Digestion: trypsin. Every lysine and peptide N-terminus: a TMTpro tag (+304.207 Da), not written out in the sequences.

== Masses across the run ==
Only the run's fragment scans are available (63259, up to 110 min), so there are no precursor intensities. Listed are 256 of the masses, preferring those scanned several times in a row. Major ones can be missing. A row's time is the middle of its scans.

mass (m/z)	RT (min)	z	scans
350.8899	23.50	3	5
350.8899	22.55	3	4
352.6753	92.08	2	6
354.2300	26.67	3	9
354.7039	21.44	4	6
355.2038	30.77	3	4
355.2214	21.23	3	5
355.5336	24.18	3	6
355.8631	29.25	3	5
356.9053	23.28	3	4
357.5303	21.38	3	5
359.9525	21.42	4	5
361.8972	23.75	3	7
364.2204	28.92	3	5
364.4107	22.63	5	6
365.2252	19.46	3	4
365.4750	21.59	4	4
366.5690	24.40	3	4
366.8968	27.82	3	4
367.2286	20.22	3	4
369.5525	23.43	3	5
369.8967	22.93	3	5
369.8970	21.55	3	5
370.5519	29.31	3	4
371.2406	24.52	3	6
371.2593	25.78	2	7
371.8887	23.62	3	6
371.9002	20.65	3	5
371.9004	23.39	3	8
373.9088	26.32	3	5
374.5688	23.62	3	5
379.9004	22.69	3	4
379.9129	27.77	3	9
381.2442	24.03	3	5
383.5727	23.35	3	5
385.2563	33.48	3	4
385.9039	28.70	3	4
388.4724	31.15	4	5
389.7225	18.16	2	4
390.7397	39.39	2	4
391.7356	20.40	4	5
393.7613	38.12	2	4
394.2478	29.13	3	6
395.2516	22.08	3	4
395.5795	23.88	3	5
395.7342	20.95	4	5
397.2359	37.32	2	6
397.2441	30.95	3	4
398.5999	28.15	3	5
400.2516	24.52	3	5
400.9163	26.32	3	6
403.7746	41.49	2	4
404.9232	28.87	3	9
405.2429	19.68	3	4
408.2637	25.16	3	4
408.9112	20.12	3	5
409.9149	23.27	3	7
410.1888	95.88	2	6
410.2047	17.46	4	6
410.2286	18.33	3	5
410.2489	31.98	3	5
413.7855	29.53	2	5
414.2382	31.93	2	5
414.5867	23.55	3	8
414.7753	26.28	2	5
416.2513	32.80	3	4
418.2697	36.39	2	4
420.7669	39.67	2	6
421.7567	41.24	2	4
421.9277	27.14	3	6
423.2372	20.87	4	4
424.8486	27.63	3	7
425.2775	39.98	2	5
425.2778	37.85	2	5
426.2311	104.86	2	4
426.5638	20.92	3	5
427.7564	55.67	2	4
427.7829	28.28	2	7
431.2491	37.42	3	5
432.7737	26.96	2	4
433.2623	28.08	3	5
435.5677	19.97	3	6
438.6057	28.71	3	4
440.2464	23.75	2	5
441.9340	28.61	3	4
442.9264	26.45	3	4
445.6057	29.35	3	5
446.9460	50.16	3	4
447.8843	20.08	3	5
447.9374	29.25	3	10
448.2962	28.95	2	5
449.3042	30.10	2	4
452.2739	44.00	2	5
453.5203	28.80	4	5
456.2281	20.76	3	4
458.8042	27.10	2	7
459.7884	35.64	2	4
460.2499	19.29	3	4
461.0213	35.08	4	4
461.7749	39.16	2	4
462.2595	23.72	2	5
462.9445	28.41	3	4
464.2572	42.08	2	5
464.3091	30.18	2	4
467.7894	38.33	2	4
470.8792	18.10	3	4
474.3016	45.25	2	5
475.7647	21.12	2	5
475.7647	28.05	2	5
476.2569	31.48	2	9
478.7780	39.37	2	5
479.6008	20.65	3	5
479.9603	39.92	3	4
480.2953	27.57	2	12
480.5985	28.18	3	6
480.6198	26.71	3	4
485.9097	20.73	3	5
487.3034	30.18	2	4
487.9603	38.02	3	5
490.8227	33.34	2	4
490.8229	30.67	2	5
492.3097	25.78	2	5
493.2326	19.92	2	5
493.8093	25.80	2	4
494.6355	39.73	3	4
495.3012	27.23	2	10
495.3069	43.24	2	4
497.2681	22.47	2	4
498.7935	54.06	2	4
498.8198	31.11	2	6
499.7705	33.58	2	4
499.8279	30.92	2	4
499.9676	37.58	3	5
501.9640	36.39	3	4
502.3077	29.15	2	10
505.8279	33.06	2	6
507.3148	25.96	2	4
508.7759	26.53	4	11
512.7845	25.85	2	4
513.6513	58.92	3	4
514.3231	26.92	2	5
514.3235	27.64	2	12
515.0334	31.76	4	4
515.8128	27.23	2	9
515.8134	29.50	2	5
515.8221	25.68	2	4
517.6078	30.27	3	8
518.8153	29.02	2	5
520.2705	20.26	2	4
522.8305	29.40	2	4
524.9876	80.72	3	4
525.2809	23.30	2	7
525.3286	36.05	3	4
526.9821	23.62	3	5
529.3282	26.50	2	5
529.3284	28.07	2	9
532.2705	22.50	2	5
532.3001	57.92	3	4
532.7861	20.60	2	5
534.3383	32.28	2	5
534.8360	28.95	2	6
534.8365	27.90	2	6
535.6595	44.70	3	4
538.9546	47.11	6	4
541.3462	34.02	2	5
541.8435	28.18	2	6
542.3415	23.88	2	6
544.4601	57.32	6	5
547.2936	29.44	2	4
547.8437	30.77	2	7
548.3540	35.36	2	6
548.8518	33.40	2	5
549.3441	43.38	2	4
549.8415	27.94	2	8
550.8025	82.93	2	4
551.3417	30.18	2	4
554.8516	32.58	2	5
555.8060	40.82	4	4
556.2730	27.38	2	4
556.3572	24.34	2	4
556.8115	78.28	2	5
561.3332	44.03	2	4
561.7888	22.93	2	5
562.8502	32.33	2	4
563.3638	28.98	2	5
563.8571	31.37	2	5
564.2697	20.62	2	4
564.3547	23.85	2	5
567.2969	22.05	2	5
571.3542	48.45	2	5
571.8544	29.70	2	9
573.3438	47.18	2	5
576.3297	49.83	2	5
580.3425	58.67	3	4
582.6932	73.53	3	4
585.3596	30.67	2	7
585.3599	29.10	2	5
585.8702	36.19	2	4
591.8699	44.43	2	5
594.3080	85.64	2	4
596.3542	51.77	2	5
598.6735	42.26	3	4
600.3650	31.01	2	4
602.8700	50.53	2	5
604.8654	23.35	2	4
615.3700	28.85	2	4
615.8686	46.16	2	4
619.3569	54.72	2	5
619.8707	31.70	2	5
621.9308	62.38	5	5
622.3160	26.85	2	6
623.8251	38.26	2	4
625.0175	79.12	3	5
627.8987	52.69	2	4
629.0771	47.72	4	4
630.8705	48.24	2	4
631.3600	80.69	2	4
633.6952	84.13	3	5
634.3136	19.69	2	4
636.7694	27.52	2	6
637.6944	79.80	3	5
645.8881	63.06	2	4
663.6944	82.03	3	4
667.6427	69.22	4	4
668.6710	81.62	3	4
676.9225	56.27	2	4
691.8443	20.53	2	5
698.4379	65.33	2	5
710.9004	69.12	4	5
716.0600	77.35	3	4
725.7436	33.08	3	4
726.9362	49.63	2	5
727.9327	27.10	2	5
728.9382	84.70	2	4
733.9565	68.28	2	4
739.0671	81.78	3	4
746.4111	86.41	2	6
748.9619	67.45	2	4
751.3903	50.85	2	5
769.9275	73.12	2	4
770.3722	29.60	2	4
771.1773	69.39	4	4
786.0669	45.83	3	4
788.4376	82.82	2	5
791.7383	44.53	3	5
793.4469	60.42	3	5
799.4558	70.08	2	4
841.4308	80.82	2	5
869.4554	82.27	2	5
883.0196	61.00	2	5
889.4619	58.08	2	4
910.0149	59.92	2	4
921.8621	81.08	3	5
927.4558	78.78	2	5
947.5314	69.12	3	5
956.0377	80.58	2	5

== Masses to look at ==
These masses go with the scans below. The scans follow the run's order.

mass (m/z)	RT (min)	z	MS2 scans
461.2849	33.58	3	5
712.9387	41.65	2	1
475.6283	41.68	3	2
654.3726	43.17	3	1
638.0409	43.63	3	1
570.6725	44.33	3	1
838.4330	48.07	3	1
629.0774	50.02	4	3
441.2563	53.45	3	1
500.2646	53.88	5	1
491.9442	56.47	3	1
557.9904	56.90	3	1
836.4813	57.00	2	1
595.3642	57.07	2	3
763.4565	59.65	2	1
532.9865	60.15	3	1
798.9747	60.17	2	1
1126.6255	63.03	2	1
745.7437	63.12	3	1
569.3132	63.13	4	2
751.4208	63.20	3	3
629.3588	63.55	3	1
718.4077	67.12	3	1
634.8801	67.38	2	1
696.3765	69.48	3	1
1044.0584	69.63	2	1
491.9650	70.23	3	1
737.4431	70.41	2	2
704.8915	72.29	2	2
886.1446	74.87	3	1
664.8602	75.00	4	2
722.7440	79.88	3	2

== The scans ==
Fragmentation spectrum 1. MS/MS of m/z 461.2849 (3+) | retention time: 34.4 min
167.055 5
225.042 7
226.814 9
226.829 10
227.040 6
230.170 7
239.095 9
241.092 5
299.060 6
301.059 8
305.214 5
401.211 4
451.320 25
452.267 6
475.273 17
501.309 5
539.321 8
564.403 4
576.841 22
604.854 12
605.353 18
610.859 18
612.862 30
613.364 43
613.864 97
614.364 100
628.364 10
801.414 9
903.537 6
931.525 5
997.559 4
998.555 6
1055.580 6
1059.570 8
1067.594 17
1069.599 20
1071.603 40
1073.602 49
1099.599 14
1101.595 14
Labelled peaks: y(1) (451.320); y(2) (564.403); b(6) (931.525); y(6)-18 (903.537); y(6)-18^2+ (452.267); b(2)-17 (501.309); b(5)-17 (801.414); b(5)-17^2+ (401.211); intact tag (305.214)
Shortlist:
#1 RGENGLK (probable)
#2 RNGGELK (outside chance)
More than one peptide fits the precursor and some of the fragments.

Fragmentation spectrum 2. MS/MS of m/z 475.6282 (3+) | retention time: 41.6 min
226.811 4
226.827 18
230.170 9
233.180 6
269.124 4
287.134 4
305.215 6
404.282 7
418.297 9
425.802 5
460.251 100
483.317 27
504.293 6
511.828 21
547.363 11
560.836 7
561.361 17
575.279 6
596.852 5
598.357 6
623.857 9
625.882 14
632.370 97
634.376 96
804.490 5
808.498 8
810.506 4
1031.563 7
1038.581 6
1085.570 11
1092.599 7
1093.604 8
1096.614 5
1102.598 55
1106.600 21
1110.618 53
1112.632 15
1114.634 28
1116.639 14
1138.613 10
Labelled peaks: y(4) (460.251); y(5) (575.279); y(6)^2+ (504.293); b(1) (418.297); b(2)^2+ (425.802); b(3)^2+ (483.317); b(4)^2+ (511.828); b(5)^2+ (561.361); b(6)^2+ (625.882); y(2)-17 (287.134); intact tag (305.215)
Shortlist:
#1 IKDGVER (secure)

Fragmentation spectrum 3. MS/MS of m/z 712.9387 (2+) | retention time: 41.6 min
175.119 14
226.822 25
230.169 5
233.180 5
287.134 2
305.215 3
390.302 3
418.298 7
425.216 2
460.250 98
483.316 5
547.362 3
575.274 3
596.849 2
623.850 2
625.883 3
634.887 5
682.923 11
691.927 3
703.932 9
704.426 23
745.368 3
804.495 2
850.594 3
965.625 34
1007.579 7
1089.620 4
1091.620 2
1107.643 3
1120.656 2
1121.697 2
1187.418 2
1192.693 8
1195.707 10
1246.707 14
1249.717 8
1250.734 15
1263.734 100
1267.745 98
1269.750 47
Same neutral mass as scan 2, in a different charge state and at about the same time. Recurring here: scan 2's b(1), b(6)^2+, y(4) and y(5).
Labelled peaks: y(1) (175.119); y(4) (460.250); y(5) (575.274); y(6) (1007.579); b(1) (418.298); b(2) (850.594); b(3) (965.625); b(6)^2+ (625.883); y(2)-17 (287.134); a(1) (390.302); precursor-18^2+ (703.932); precursor-17^2+ (704.426); intact tag (305.215)
Shortlist:
#1 IKDGVER (secure)

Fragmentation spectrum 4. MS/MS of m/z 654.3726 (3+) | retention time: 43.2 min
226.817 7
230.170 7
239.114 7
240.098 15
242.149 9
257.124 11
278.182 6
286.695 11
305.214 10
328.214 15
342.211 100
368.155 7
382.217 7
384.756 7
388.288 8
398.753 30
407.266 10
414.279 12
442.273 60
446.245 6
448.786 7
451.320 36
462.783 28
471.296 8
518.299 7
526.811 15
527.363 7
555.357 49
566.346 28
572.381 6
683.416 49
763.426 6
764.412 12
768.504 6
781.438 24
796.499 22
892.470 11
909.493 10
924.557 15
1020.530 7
Labelled peaks: y(1) (451.320); y(2) (566.346); y(4) (781.438); y(5) (909.493); b(1) (442.273); b(2) (555.357); b(2)^2+ (278.182); b(3) (683.416); b(3)^2+ (342.211); b(4) (796.499); b(4)^2+ (398.753); b(5) (924.557); b(5)^2+ (462.783); b(6)^2+ (526.811); y(4)-18 (763.426); y(4)-17 (764.412); y(4)-18^2+ (382.217); y(5)-17 (892.470); y(5)-18^2+ (446.245); y(6)-17 (1020.530); b(6)-17^2+ (518.299); a(1) (414.279); a(2) (527.363); a(4) (768.504); internal LQ (242.149); internal QQ (257.124); intact tag (305.214)
Shortlist:
#1 HLQLQQQQSDK (secure)

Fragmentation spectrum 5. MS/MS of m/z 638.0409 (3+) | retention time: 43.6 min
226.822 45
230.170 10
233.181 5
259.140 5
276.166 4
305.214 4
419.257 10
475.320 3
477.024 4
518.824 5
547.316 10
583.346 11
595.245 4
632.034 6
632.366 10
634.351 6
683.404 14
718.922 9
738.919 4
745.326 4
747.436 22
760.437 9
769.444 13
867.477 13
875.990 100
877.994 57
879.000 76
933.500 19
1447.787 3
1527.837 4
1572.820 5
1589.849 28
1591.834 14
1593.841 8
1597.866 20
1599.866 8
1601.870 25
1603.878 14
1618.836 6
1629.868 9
Labelled peaks: y(2) (276.166); y(6) (634.351); y(7) (747.436); y(9) (933.500); b(1) (419.257); b(2) (547.316); b(4)^2+ (518.824); b(5)^2+ (583.346); b(7)^2+ (683.404); b(8)^2+ (718.922); b(9)^2+ (769.444); y(2)-17 (259.140); y(11)-17^2+ (738.919); b(9)-18^2+ (760.437); precursor-18^3+ (632.034); precursor-17^3+ (632.366); intact tag (305.214)
Shortlist:
#1 NQKGELSATVTR (secure)

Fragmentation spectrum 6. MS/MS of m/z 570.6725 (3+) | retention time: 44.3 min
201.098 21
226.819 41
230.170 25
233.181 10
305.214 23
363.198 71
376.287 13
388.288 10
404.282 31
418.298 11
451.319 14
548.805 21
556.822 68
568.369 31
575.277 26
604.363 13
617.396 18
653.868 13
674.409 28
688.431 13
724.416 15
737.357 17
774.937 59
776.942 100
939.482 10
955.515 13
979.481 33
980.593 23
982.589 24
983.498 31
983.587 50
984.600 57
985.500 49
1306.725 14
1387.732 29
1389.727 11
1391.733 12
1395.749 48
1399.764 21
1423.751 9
Labelled peaks: y(3) (363.198); y(5) (575.277); y(9) (1306.725); y(9)^2+ (653.868); b(1) (404.282); b(3) (604.363); b(5)^2+ (568.369); b(7)^2+ (674.409); a(1) (376.287); intact tag (305.214)
Shortlist:
#1 VEAVKPDSTR (probable)

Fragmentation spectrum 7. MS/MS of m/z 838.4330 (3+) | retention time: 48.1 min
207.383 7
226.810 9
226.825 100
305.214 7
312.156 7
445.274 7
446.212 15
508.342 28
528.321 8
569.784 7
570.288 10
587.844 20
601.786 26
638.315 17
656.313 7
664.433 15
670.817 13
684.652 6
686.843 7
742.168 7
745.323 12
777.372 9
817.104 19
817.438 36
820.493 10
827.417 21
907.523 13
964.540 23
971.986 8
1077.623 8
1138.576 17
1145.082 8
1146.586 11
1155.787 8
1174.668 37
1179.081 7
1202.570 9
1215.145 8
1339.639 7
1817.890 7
Labelled peaks: y(2) (508.342); y(4) (664.433); y(7) (907.523); y(8) (964.540); y(9) (1077.623); y(10) (1174.668); y(10)^2+ (587.844); b(4) (777.372); b(5)^2+ (446.212); b(8) (1202.570); b(8)^2+ (601.786); b(9) (1339.639); b(2)-64 (445.274); b(5)-64 (827.417); precursor-64^3+ (817.104); internal PVD (312.156); intact tag (305.214); precursor-64^3+ M+1 (817.438)
Shortlist:
#1 GM[Oxidation]HMNPVDHPLGGGEGVGK (uncertain)
#2 GMHM[Oxidation]NPVDHPLGGGEGVGK (uncertain)
The fragments leave the site open.

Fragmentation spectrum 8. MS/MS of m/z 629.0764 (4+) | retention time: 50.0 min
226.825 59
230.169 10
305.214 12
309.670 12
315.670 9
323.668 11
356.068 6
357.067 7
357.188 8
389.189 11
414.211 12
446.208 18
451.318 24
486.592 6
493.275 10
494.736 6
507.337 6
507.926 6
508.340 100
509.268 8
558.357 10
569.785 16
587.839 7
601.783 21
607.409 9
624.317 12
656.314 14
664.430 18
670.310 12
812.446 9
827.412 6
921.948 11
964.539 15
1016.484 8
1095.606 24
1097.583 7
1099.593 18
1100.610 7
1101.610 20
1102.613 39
Labelled peaks: y(1) (451.318); y(2) (508.340); y(3) (607.409); y(4) (664.430); y(8) (964.539); y(10)^2+ (587.839); b(2) (493.275); b(3)^2+ (315.670); b(4)^2+ (389.189); b(5)^2+ (446.208); b(6)^2+ (494.736); b(8)^2+ (601.783); b(9)^2+ (670.310); b(5)-64 (827.412); intact tag (305.214)
Shortlist:
#1 GMHM[Oxidation]NPVDHPLGGGEGVGK (favoured)
#2 GM[Oxidation]HMNPVDHPLGGGEGVGK (outside chance)
The fragments leave the site open.

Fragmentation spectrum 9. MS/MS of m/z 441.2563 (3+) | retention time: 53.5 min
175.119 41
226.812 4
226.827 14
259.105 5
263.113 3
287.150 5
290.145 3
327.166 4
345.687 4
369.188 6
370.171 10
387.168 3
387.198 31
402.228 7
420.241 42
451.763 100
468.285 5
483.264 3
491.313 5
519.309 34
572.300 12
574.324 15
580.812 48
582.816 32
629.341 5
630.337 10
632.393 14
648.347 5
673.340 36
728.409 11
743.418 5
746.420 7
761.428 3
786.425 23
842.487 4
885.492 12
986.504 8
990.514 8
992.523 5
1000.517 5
Labelled peaks: y(1) (175.119); y(2) (290.145); y(3) (387.198); y(5)^2+ (345.687); y(6)^2+ (402.228); y(7)^2+ (451.763); b(1) (420.241); b(2) (519.309); b(3) (632.393); b(5)^2+ (468.285); b(7)^2+ (574.324); y(3)-18 (369.188); y(3)-17 (370.171); y(5)-17 (673.340); y(6)-17 (786.425); y(7)-17 (885.492); a(2) (491.313)
Shortlist:
#1 DVLFRPDR (secure)

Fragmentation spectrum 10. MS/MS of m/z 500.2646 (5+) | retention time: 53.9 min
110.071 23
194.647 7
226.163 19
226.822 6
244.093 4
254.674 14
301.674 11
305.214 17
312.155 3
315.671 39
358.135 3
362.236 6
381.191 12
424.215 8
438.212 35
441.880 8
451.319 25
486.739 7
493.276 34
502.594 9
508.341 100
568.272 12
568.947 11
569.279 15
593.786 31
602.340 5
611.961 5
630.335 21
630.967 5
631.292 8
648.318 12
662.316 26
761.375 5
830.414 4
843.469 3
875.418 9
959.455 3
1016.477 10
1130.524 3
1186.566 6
Labelled peaks: y(1) (451.319); y(1)^2+ (226.163); y(2) (508.341); y(2)^2+ (254.674); b(1) (362.236); b(2) (493.276); b(3) (630.335); b(3)^2+ (315.671); b(4) (761.375); b(4)^2+ (381.191); b(5) (875.418); b(5)^2+ (438.212); b(6)^2+ (486.739); b(8) (1186.566); b(8)^2+ (593.786); b(9)^2+ (662.316); b(9)^3+ (441.880); b(14)^3+ (568.947); b(15)^3+ (611.961); b(16)^3+ (630.967); a(3) (602.340); internal GGE (244.093); internal PVD (312.155); immonium H (110.071); intact tag (305.214); b(14)^3+ M+1 (569.279)
Shortlist:
#1 GMHMNPVDHPLGGGEGVGK (secure)

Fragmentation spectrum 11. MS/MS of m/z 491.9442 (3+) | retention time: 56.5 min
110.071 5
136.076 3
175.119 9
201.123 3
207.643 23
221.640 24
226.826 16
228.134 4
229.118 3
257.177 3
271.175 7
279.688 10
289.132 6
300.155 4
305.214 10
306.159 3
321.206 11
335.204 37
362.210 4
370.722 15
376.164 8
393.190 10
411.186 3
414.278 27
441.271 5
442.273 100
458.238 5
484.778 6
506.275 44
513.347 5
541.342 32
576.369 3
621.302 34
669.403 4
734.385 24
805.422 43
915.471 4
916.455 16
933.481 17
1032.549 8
Labelled peaks: y(1) (175.119); y(2) (306.159); y(3) (393.190); y(4) (506.275); y(5) (621.302); y(6) (734.385); y(7) (805.422); y(8) (933.481); y(9) (1032.549); b(1) (442.273); b(1)^2+ (221.640); b(2) (541.342); b(2)^2+ (271.175); b(3) (669.403); b(3)^2+ (335.204); b(4)^2+ (370.722); b(6)^2+ (484.778); y(2)-17 (289.132); y(3)-17 (376.164); y(8)-18 (915.471); y(8)-17 (916.455); y(8)-18^2+ (458.238); b(4)-17^2+ (362.210); a(1) (414.278); a(2) (513.347); internal LS (201.123); internal VQ (228.134); internal LD (229.118); internal ALD (300.155); immonium H (110.071); intact tag (305.214)
Shortlist:
#1 HVQALDLSMR (secure)

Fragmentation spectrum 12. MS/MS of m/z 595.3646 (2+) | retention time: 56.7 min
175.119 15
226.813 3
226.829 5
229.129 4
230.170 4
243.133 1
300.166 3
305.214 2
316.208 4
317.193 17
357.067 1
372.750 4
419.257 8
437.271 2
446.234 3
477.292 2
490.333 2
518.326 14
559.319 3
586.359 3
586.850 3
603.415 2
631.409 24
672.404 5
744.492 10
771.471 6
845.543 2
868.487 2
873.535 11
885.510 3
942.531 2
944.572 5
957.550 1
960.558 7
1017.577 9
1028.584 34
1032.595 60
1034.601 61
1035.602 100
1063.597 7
Labelled peaks: y(1) (175.119); y(3) (317.193); y(4) (446.234); y(5) (559.319); y(6) (672.404); y(7) (771.471); b(1) (419.257); b(2) (518.326); b(3) (631.409); b(4) (744.492); b(5) (873.535); b(6) (944.572); y(2)-17 (229.129); y(3)-17 (300.166); a(2) (490.333); a(3) (603.415); a(5) (845.543); precursor-18^2+ (586.359); precursor-17^2+ (586.850); intact tag (305.214)
Shortlist:
#1 NVLIEAAR (secure)

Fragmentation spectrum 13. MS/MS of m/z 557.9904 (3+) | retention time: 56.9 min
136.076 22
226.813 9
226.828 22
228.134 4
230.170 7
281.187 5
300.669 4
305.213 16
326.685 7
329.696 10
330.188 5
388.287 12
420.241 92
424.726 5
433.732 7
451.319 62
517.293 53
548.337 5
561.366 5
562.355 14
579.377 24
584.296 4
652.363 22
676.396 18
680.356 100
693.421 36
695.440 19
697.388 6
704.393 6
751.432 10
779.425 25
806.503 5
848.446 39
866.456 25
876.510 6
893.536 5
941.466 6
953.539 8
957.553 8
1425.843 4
Labelled peaks: y(1) (451.319); y(2) (579.377); y(3) (693.421); y(4) (806.503); y(5) (893.536); b(1) (420.241); b(2) (517.293); b(3) (680.356); b(4) (779.425); b(5) (866.456); y(2)-18 (561.366); y(2)-17 (562.355); y(3)-17 (676.396); y(5)-17 (876.510); b(5)-18 (848.446); a(3) (652.363); a(4) (751.432); internal IN (228.134); immonium Y (136.076); intact tag (305.213)
Shortlist:
#1 DPYVSINQK (secure)

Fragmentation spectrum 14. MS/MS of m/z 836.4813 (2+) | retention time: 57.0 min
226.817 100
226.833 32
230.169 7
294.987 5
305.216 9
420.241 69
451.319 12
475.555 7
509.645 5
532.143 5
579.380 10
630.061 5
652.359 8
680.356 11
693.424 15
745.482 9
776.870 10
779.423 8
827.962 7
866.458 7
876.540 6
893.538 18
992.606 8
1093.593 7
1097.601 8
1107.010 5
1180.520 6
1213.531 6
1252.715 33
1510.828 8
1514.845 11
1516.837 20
The same neutral mass as scan 13, at another charge and at about the same time. Recurring here: scan 13's b(1), b(3), b(4), b(5), y(1), y(2), y(3) and y(5).
Labelled peaks: y(1) (451.319); y(2) (579.380); y(3) (693.424); y(5) (893.538); y(6) (992.606); y(8) (1252.715); b(1) (420.241); b(3) (680.356); b(4) (779.423); b(5) (866.458); b(7) (1093.593); a(3) (652.359); precursor-17^2+ (827.962); intact tag (305.216)
Shortlist:
#1 DPYVSINQK (secure)

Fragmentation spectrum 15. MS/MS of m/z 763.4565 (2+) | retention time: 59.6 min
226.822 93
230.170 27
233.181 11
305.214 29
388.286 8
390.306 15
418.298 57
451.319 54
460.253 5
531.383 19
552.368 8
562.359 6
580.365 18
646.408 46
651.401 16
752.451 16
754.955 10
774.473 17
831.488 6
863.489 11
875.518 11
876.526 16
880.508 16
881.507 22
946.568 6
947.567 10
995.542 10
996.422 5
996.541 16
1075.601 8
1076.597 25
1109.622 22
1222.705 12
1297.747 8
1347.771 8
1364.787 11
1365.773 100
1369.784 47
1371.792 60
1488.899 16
Labelled peaks: y(1) (451.319); y(2) (580.365); y(3) (651.401); y(4) (752.451); y(5) (880.508); y(6) (995.542); b(1) (418.298); b(2) (531.383); b(3) (646.408); b(4) (774.473); b(5) (875.518); b(6) (946.568); b(7) (1075.601); y(2)-18 (562.359); y(5)-17 (863.489); a(1) (390.306); precursor-17^2+ (754.955); intact tag (305.214)
Shortlist:
#1 LLDQTAEK (secure)

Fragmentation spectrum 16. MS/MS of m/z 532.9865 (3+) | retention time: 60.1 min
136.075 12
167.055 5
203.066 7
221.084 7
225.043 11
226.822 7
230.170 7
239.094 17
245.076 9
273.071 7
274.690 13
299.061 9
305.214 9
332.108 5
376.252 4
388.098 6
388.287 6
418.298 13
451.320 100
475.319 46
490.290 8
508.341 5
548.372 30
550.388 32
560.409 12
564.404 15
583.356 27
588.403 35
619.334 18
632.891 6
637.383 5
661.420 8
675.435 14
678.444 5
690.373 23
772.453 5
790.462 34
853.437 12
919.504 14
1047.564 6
Labelled peaks: y(1) (451.320); y(2) (550.388); y(3) (678.444); b(1) (418.298); b(2) (475.319); b(3) (588.403); b(4) (675.435); b(5) (790.462); b(6) (919.504); b(7) (1047.564); y(3)-17 (661.420); b(5)-18 (772.453); a(3) (560.409); internal SD (203.066); internal DE (245.076); internal SDE (332.108); intact tag (305.214)
Shortlist:
#1 LGISDEQVK (secure)

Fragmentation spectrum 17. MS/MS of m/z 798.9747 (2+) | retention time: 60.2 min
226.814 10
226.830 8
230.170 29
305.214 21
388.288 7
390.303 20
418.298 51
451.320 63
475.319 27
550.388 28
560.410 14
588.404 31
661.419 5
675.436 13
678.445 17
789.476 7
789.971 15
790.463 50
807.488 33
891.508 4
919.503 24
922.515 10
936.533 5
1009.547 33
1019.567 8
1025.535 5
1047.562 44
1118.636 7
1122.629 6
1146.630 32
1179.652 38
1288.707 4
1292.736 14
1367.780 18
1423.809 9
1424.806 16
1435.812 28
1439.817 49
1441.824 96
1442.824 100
Same neutral mass as scan 16, in a different charge state and at about the same time. Recurring here: that scan's b(3), b(4), b(5), b(6), b(7), y(1), y(2) and y(3).
Labelled peaks: y(1) (451.320); y(2) (550.388); y(3) (678.445); y(4) (807.488); y(5) (922.515); y(6) (1009.547); y(7) (1122.629); y(8) (1179.652); b(1) (418.298); b(2) (475.319); b(3) (588.404); b(4) (675.436); b(5) (790.463); b(6) (919.503); b(7) (1047.562); b(8) (1146.630); y(3)-17 (661.419); y(4)-18 (789.476); a(1) (390.303); a(3) (560.410); a(6) (891.508); a(7) (1019.567); a(8) (1118.636); precursor-18^2+ (789.971); intact tag (305.214)
Shortlist:
#1 LGISDEQVK (secure)

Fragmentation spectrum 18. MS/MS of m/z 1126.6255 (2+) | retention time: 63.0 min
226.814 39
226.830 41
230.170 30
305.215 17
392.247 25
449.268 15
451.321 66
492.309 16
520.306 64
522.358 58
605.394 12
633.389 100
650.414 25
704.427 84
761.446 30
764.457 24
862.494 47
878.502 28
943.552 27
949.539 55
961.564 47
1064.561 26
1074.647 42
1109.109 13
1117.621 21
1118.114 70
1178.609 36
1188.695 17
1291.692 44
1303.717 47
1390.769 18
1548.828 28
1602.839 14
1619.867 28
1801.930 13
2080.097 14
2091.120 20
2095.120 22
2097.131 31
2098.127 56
Labelled peaks: y(1) (451.321); y(2) (522.358); y(3) (650.414); y(4) (764.457); y(5) (878.502); y(6) (949.539); y(7) (1064.561); y(8) (1178.609); y(9) (1291.692); y(10) (1390.769); y(12) (1548.828); y(13) (1619.867); b(1) (392.247); b(2) (449.268); b(3) (520.306); b(4) (633.389); b(5) (704.427); b(6) (761.446); b(7) (862.494); b(8) (961.564); b(9) (1074.647); b(10) (1188.695); b(11) (1303.717); b(14) (1602.839); b(16) (1801.930); b(8)-18 (943.552); a(3) (492.309); a(4) (605.394); precursor-18^2+ (1117.621); precursor-17^2+ (1118.114); intact tag (305.215)
Shortlist:
#1 SGALAGTVLNDANNQAK (secure)

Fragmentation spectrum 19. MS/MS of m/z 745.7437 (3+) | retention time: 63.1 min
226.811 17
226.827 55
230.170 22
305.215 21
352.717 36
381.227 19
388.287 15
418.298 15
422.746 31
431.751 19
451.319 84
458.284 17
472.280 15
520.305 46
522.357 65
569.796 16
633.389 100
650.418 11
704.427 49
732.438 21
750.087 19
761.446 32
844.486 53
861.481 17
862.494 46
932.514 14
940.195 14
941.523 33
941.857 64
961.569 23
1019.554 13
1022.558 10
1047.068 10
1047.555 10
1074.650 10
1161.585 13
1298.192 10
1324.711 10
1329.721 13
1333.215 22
Labelled peaks: y(1) (451.319); y(2) (522.357); y(3) (650.418); y(5) (861.481); y(6) (932.514); y(8) (1161.585); b(3) (520.305); b(4) (633.389); b(5) (704.427); b(6) (761.446); b(7) (862.494); b(8) (961.569); b(9) (1074.650); b(7)-18 (844.486); intact tag (305.215)
Shortlist:
#1 SGALAGTVLNDAN[Ammonia-loss]NQAK (outside chance)
#2 SGALAGTVLNDANN[Ammonia-loss]QAK (outside chance)
The fragments leave the site open.

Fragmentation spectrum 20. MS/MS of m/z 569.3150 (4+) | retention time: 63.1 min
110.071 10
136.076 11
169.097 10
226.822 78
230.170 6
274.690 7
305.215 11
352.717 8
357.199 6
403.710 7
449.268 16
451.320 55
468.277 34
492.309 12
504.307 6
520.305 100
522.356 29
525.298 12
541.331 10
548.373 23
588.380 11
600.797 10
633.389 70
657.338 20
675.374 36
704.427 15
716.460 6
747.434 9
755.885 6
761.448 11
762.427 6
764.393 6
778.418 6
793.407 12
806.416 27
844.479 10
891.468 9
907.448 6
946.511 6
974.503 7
Against scan 18, the neutral mass is about 21.99 Da heavier. The peaks in common include that scan's b(2), b(3), b(4), b(5), b(6), y(1) and y(2).
Labelled peaks: y(1) (451.320); y(2) (522.356); y(8)^2+ (600.797); y(9)^2+ (657.338); b(2) (449.268); b(3) (520.305); b(4) (633.389); b(5) (704.427); b(6) (761.448); y(4)-17 (747.434); b(7)-18 (844.479); a(3) (492.309); intact tag (305.215)
Shortlist:
#1 SGALAGTVLNDANNQAK, carrying a sodium ion in place of a proton (+21.982 Da) at an undetermined site (probable)

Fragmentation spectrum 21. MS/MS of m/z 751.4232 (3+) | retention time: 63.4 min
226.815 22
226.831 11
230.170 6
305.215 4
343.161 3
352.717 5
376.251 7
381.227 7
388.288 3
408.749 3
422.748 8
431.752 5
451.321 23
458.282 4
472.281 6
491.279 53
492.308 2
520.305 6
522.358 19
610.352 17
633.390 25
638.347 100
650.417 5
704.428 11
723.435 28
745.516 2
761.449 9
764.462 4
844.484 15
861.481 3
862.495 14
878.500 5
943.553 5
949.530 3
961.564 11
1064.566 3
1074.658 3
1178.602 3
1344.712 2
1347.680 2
Same neutral mass as scan 18, in a different charge state and at about the same time. Shared peaks include that scan's b(9), y(1), y(2), y(3), y(4), y(5), y(7) and y(8).
Labelled peaks: y(1) (451.321); y(2) (522.358); y(3) (650.417); y(4) (764.462); y(5) (878.500); y(7) (1064.566); y(8) (1178.602); b(3) (520.305); b(4) (633.390); b(5) (704.428); b(6) (761.449); b(7) (862.495); b(8) (961.564); b(9) (1074.658); y(5)-17 (861.481); b(7)-18 (844.484); b(8)-18 (943.553); a(3) (492.308); internal LND (343.161); intact tag (305.215)
Shortlist:
#1 SGALAGTVLNDANNQAK (secure)

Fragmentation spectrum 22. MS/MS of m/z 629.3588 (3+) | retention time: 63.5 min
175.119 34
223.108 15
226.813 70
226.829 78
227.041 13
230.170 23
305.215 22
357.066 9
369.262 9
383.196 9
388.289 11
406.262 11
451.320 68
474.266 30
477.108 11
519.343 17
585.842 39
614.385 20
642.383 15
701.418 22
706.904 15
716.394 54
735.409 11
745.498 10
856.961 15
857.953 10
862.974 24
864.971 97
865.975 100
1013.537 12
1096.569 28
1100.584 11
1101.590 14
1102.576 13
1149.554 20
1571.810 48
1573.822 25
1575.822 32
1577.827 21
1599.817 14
Labelled peaks: nothing assigned
Shortlist: no confident match

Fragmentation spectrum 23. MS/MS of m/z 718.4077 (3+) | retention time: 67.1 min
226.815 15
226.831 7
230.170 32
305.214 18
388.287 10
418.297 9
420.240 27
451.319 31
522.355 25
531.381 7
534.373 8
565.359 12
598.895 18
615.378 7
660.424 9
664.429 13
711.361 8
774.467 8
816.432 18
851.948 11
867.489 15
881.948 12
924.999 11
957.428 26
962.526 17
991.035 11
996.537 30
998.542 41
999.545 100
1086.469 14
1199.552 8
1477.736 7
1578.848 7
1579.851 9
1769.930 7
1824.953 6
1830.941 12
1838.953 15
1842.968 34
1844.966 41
Labelled peaks: y(1) (451.319); y(2) (522.355); y(4)^2+ (534.373); y(5)^2+ (598.895); y(10)^2+ (867.489); b(1) (420.240); b(4) (711.361); b(6) (957.428); b(7) (1086.469); b(8) (1199.552); b(9)^2+ (816.432); b(10)^2+ (851.948); intact tag (305.214)
Shortlist:
#1 DFGSMDELKAK (secure)

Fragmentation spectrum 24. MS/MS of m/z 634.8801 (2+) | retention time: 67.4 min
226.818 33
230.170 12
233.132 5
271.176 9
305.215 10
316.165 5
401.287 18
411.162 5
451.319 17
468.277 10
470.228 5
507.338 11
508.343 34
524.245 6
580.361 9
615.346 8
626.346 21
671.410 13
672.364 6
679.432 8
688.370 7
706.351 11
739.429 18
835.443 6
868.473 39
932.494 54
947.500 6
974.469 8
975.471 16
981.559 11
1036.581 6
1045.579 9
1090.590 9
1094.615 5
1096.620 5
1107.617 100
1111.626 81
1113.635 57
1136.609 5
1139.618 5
Labelled peaks: y(3) (401.287); b(3) (626.346); b(4) (739.429); b(5) (868.473); b(6) (981.559); y(2)-17 (271.176); intact tag (305.215)
Shortlist:
#1 GTYIEIIR (secure)

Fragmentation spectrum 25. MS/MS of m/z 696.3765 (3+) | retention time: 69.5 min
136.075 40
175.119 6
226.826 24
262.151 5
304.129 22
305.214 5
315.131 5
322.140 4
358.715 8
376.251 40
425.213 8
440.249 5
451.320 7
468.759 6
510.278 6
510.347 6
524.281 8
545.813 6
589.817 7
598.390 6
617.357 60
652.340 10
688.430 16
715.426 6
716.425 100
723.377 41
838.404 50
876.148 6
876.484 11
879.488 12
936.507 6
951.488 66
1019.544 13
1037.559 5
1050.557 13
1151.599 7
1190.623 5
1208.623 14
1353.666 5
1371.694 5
Labelled peaks: y(1) (175.119); y(2) (262.151); y(3) (425.213); y(4) (524.281); y(5) (652.340); y(6) (723.377); y(7) (838.404); y(8) (951.488); y(9) (1050.557); y(10) (1151.599); y(11) (1208.623); y(12) (1371.694); b(1) (376.251); b(4) (617.357); b(5) (716.425); b(6) (879.488); b(7) (936.507); b(8) (1037.559); y(11)-18 (1190.623); y(12)-18 (1353.666); b(8)-18 (1019.544); a(5) (688.430); internal YGT-18 (304.129); internal DAQ (315.131); internal YGT (322.140); immonium Y (136.075); intact tag (305.214)
Shortlist:
#1 APSGVYGTVIDAQVYSR (secure)

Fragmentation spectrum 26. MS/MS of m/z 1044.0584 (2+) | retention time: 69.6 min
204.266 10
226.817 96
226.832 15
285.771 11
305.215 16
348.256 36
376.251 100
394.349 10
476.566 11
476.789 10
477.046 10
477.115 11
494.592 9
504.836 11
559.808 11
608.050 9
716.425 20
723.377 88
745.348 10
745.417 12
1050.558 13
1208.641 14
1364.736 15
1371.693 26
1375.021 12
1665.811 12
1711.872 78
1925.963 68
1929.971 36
The same neutral mass as scan 25, in a different charge state and at about the same time. Recurring here: that scan's b(1), b(5), y(6), y(9) and y(12).
Labelled peaks: y(6) (723.377); y(9) (1050.558); y(12) (1371.693); y(16) (1711.872); b(1) (376.251); b(5) (716.425); b(11) (1364.736); a(1) (348.256); intact tag (305.215)
Shortlist:
#1 APSGVYGTVIDAQVYSR (probable)

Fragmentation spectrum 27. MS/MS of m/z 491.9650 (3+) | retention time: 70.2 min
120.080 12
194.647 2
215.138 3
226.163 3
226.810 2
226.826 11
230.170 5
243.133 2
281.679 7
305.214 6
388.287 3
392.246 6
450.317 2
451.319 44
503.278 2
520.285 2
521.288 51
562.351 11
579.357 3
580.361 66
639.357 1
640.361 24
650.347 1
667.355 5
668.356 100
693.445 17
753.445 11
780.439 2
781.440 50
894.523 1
Labelled peaks: y(1) (451.319); y(1)^2+ (226.163); y(2) (580.361); y(3) (693.445); b(1) (392.246); b(2) (521.288); b(3) (668.356); b(4) (781.440); b(5) (894.523); y(2)-18 (562.351); y(2)-18^2+ (281.679); b(2)-18 (503.278); b(3)-18 (650.347); a(3) (640.361); a(4) (753.445); internal IE-28 (215.138); internal IE (243.133); immonium F (120.080); intact tag (305.214)
Shortlist:
#1 SEFLIEK (secure)

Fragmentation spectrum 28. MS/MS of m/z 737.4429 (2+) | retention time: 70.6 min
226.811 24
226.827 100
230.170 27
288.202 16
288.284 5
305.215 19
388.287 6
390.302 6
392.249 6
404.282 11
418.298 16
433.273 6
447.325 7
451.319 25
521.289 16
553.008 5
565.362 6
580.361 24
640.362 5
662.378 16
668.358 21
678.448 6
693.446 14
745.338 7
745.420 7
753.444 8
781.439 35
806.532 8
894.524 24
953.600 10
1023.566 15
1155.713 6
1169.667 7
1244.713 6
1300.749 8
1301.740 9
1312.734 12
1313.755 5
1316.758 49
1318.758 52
The same neutral mass as scan 27, at another charge and at about the same time. The peaks in common include that scan's b(1), b(2), b(3), b(4), b(5), y(1), y(2) and y(3).
Labelled peaks: y(1) (451.319); y(2) (580.361); y(3) (693.446); y(4) (806.532); y(5) (953.600); b(1) (392.249); b(2) (521.289); b(3) (668.358); b(4) (781.439); b(5) (894.524); b(6) (1023.566); a(3) (640.362); a(4) (753.444); intact tag (305.215)
Shortlist:
#1 SEFLIEK (secure)

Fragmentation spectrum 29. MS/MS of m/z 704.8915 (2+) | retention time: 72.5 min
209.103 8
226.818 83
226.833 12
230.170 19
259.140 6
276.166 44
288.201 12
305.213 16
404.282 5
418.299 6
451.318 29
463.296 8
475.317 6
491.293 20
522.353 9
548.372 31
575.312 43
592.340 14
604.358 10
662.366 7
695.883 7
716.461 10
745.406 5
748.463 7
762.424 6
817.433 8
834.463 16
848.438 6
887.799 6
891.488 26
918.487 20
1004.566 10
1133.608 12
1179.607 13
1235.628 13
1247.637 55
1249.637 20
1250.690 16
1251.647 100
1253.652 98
Labelled peaks: y(2) (276.166); y(5) (575.312); y(7) (817.433); y(8) (918.487); b(1) (491.293); b(2) (592.340); b(4) (834.463); b(5) (891.488); b(6) (1004.566); b(7) (1133.608); y(2)-17 (259.140); a(1) (463.296); precursor-18^2+ (695.883); intact tag (305.213)
Shortlist:
#1 WTLEGIETR (uncertain)
#2 WTIEGIETR (uncertain)
Leucine and isoleucine cannot be told apart here.

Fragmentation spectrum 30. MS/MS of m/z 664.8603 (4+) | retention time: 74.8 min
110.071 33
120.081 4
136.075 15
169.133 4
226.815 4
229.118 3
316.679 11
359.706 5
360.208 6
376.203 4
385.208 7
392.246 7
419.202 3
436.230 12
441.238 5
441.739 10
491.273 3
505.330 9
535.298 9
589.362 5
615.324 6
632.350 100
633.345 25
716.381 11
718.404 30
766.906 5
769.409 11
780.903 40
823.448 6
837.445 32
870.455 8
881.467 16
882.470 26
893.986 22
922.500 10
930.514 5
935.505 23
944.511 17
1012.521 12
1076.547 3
Labelled peaks: y(3) (436.230); y(4) (535.298); y(5) (632.350); y(5)^2+ (316.679); y(6) (769.409); y(6)^2+ (385.208); y(7) (870.455); y(17)^2+ (1012.521); y(18)^2+ (1076.547); b(1) (392.246); b(2) (505.330); b(10)^2+ (716.381); b(11)^2+ (780.903); b(12)^2+ (837.445); b(13)^2+ (893.986); b(14)^2+ (944.511); y(3)-17 (419.202); y(5)-17 (615.324); b(14)-18^2+ (935.505); immonium H (110.071); immonium F (120.081)
Shortlist:
#1 SIQPAMLRDDEILTHPVFNR (secure)

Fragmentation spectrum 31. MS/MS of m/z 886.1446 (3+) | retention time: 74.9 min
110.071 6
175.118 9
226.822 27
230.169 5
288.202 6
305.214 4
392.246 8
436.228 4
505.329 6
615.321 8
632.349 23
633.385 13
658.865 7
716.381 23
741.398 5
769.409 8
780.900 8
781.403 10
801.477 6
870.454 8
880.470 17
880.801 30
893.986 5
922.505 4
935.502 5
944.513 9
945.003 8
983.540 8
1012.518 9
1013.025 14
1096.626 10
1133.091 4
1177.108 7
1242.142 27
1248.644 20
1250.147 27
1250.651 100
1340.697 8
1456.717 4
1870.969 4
Same neutral mass as scan 30, at another charge and at about the same time. Shared peaks include that scan's b(11)^2+, b(13)^2+, b(14)^2+, y(3), y(5), y(6), y(7) and y(17)^2+.
Labelled peaks: y(1) (175.118); y(3) (436.228); y(5) (632.349); y(6) (769.409); y(7) (870.454); y(8) (983.540); y(9) (1096.626); y(11) (1340.697); y(17)^2+ (1012.518); y(19)^2+ (1133.091); b(1) (392.246); b(2) (505.329); b(3) (633.385); b(5) (801.477); b(9)^2+ (658.865); b(10)^2+ (716.381); b(11)^2+ (780.900); b(13)^2+ (893.986); b(14)^2+ (944.513); y(5)-17 (615.321); b(14)-17 (1870.969); b(14)-18^2+ (935.502); precursor-17^3+ (880.470); immonium H (110.071); intact tag (305.214); b(11)^2+ M+1 (781.403); precursor-17^3+ M+1 (880.801); y(17)^2+ M+1 (1013.025)
Shortlist:
#1 SIQPAMLRDDEILTHPVFNR (secure)

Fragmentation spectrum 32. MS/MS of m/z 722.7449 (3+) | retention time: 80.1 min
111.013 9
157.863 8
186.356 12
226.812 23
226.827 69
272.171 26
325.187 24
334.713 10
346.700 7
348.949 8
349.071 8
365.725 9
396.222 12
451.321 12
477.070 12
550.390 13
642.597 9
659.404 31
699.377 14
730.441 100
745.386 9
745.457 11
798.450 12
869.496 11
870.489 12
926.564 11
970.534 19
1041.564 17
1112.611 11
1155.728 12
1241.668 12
Labelled peaks: y(2) (272.171); y(6) (699.377); y(7) (798.450); y(8) (869.496); y(9) (970.534); y(10) (1041.564); y(11) (1112.611); b(4) (659.404); b(5) (730.441); b(7) (926.564); internal PVQ (325.187); internal APVQ (396.222)
Shortlist:
#1 SGPLAPVQAATAVEQAVPR (secure)

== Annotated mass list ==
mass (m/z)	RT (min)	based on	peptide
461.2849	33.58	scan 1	RGENGLK
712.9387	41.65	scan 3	IKDGVER
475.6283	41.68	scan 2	IKDGVER
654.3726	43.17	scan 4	HLQLQQQQSDK
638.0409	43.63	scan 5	NQKGELSATVTR
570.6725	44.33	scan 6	VEAVKPDSTR
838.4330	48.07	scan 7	GM[Oxidation]HMNPVDHPLGGGEGVGK (site uncertain)
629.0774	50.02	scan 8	GMHM[Oxidation]NPVDHPLGGGEGVGK (site uncertain)
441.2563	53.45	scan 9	DVLFRPDR
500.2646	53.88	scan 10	GMHMNPVDHPLGGGEGVGK
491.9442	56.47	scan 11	HVQALDLSMR
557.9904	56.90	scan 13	DPYVSINQK
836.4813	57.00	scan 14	DPYVSINQK
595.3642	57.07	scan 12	NVLIEAAR
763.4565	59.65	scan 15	LLDQTAEK
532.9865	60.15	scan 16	LGISDEQVK
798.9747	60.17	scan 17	LGISDEQVK
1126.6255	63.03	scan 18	SGALAGTVLNDANNQAK
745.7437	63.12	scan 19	SGALAGTVLNDAN[Ammonia-loss]NQAK (only a guess)
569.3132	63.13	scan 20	SGALAGTVLNDANNQAK with a sodium ion in place of a proton (+21.982 Da); the site is not settled
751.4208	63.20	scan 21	SGALAGTVLNDANNQAK
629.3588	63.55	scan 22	no label
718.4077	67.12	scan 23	DFGSMDELKAK
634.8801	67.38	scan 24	GTYIEIIR
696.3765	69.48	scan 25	APSGVYGTVIDAQVYSR
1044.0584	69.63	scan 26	APSGVYGTVIDAQVYSR
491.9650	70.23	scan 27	SEFLIEK
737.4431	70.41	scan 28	SEFLIEK
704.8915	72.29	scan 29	WTLEGIETR (I or L uncertain)
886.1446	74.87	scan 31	SIQPAMLRDDEILTHPVFNR
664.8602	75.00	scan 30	SIQPAMLRDDEILTHPVFNR
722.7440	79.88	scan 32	SGPLAPVQAATAVEQAVPR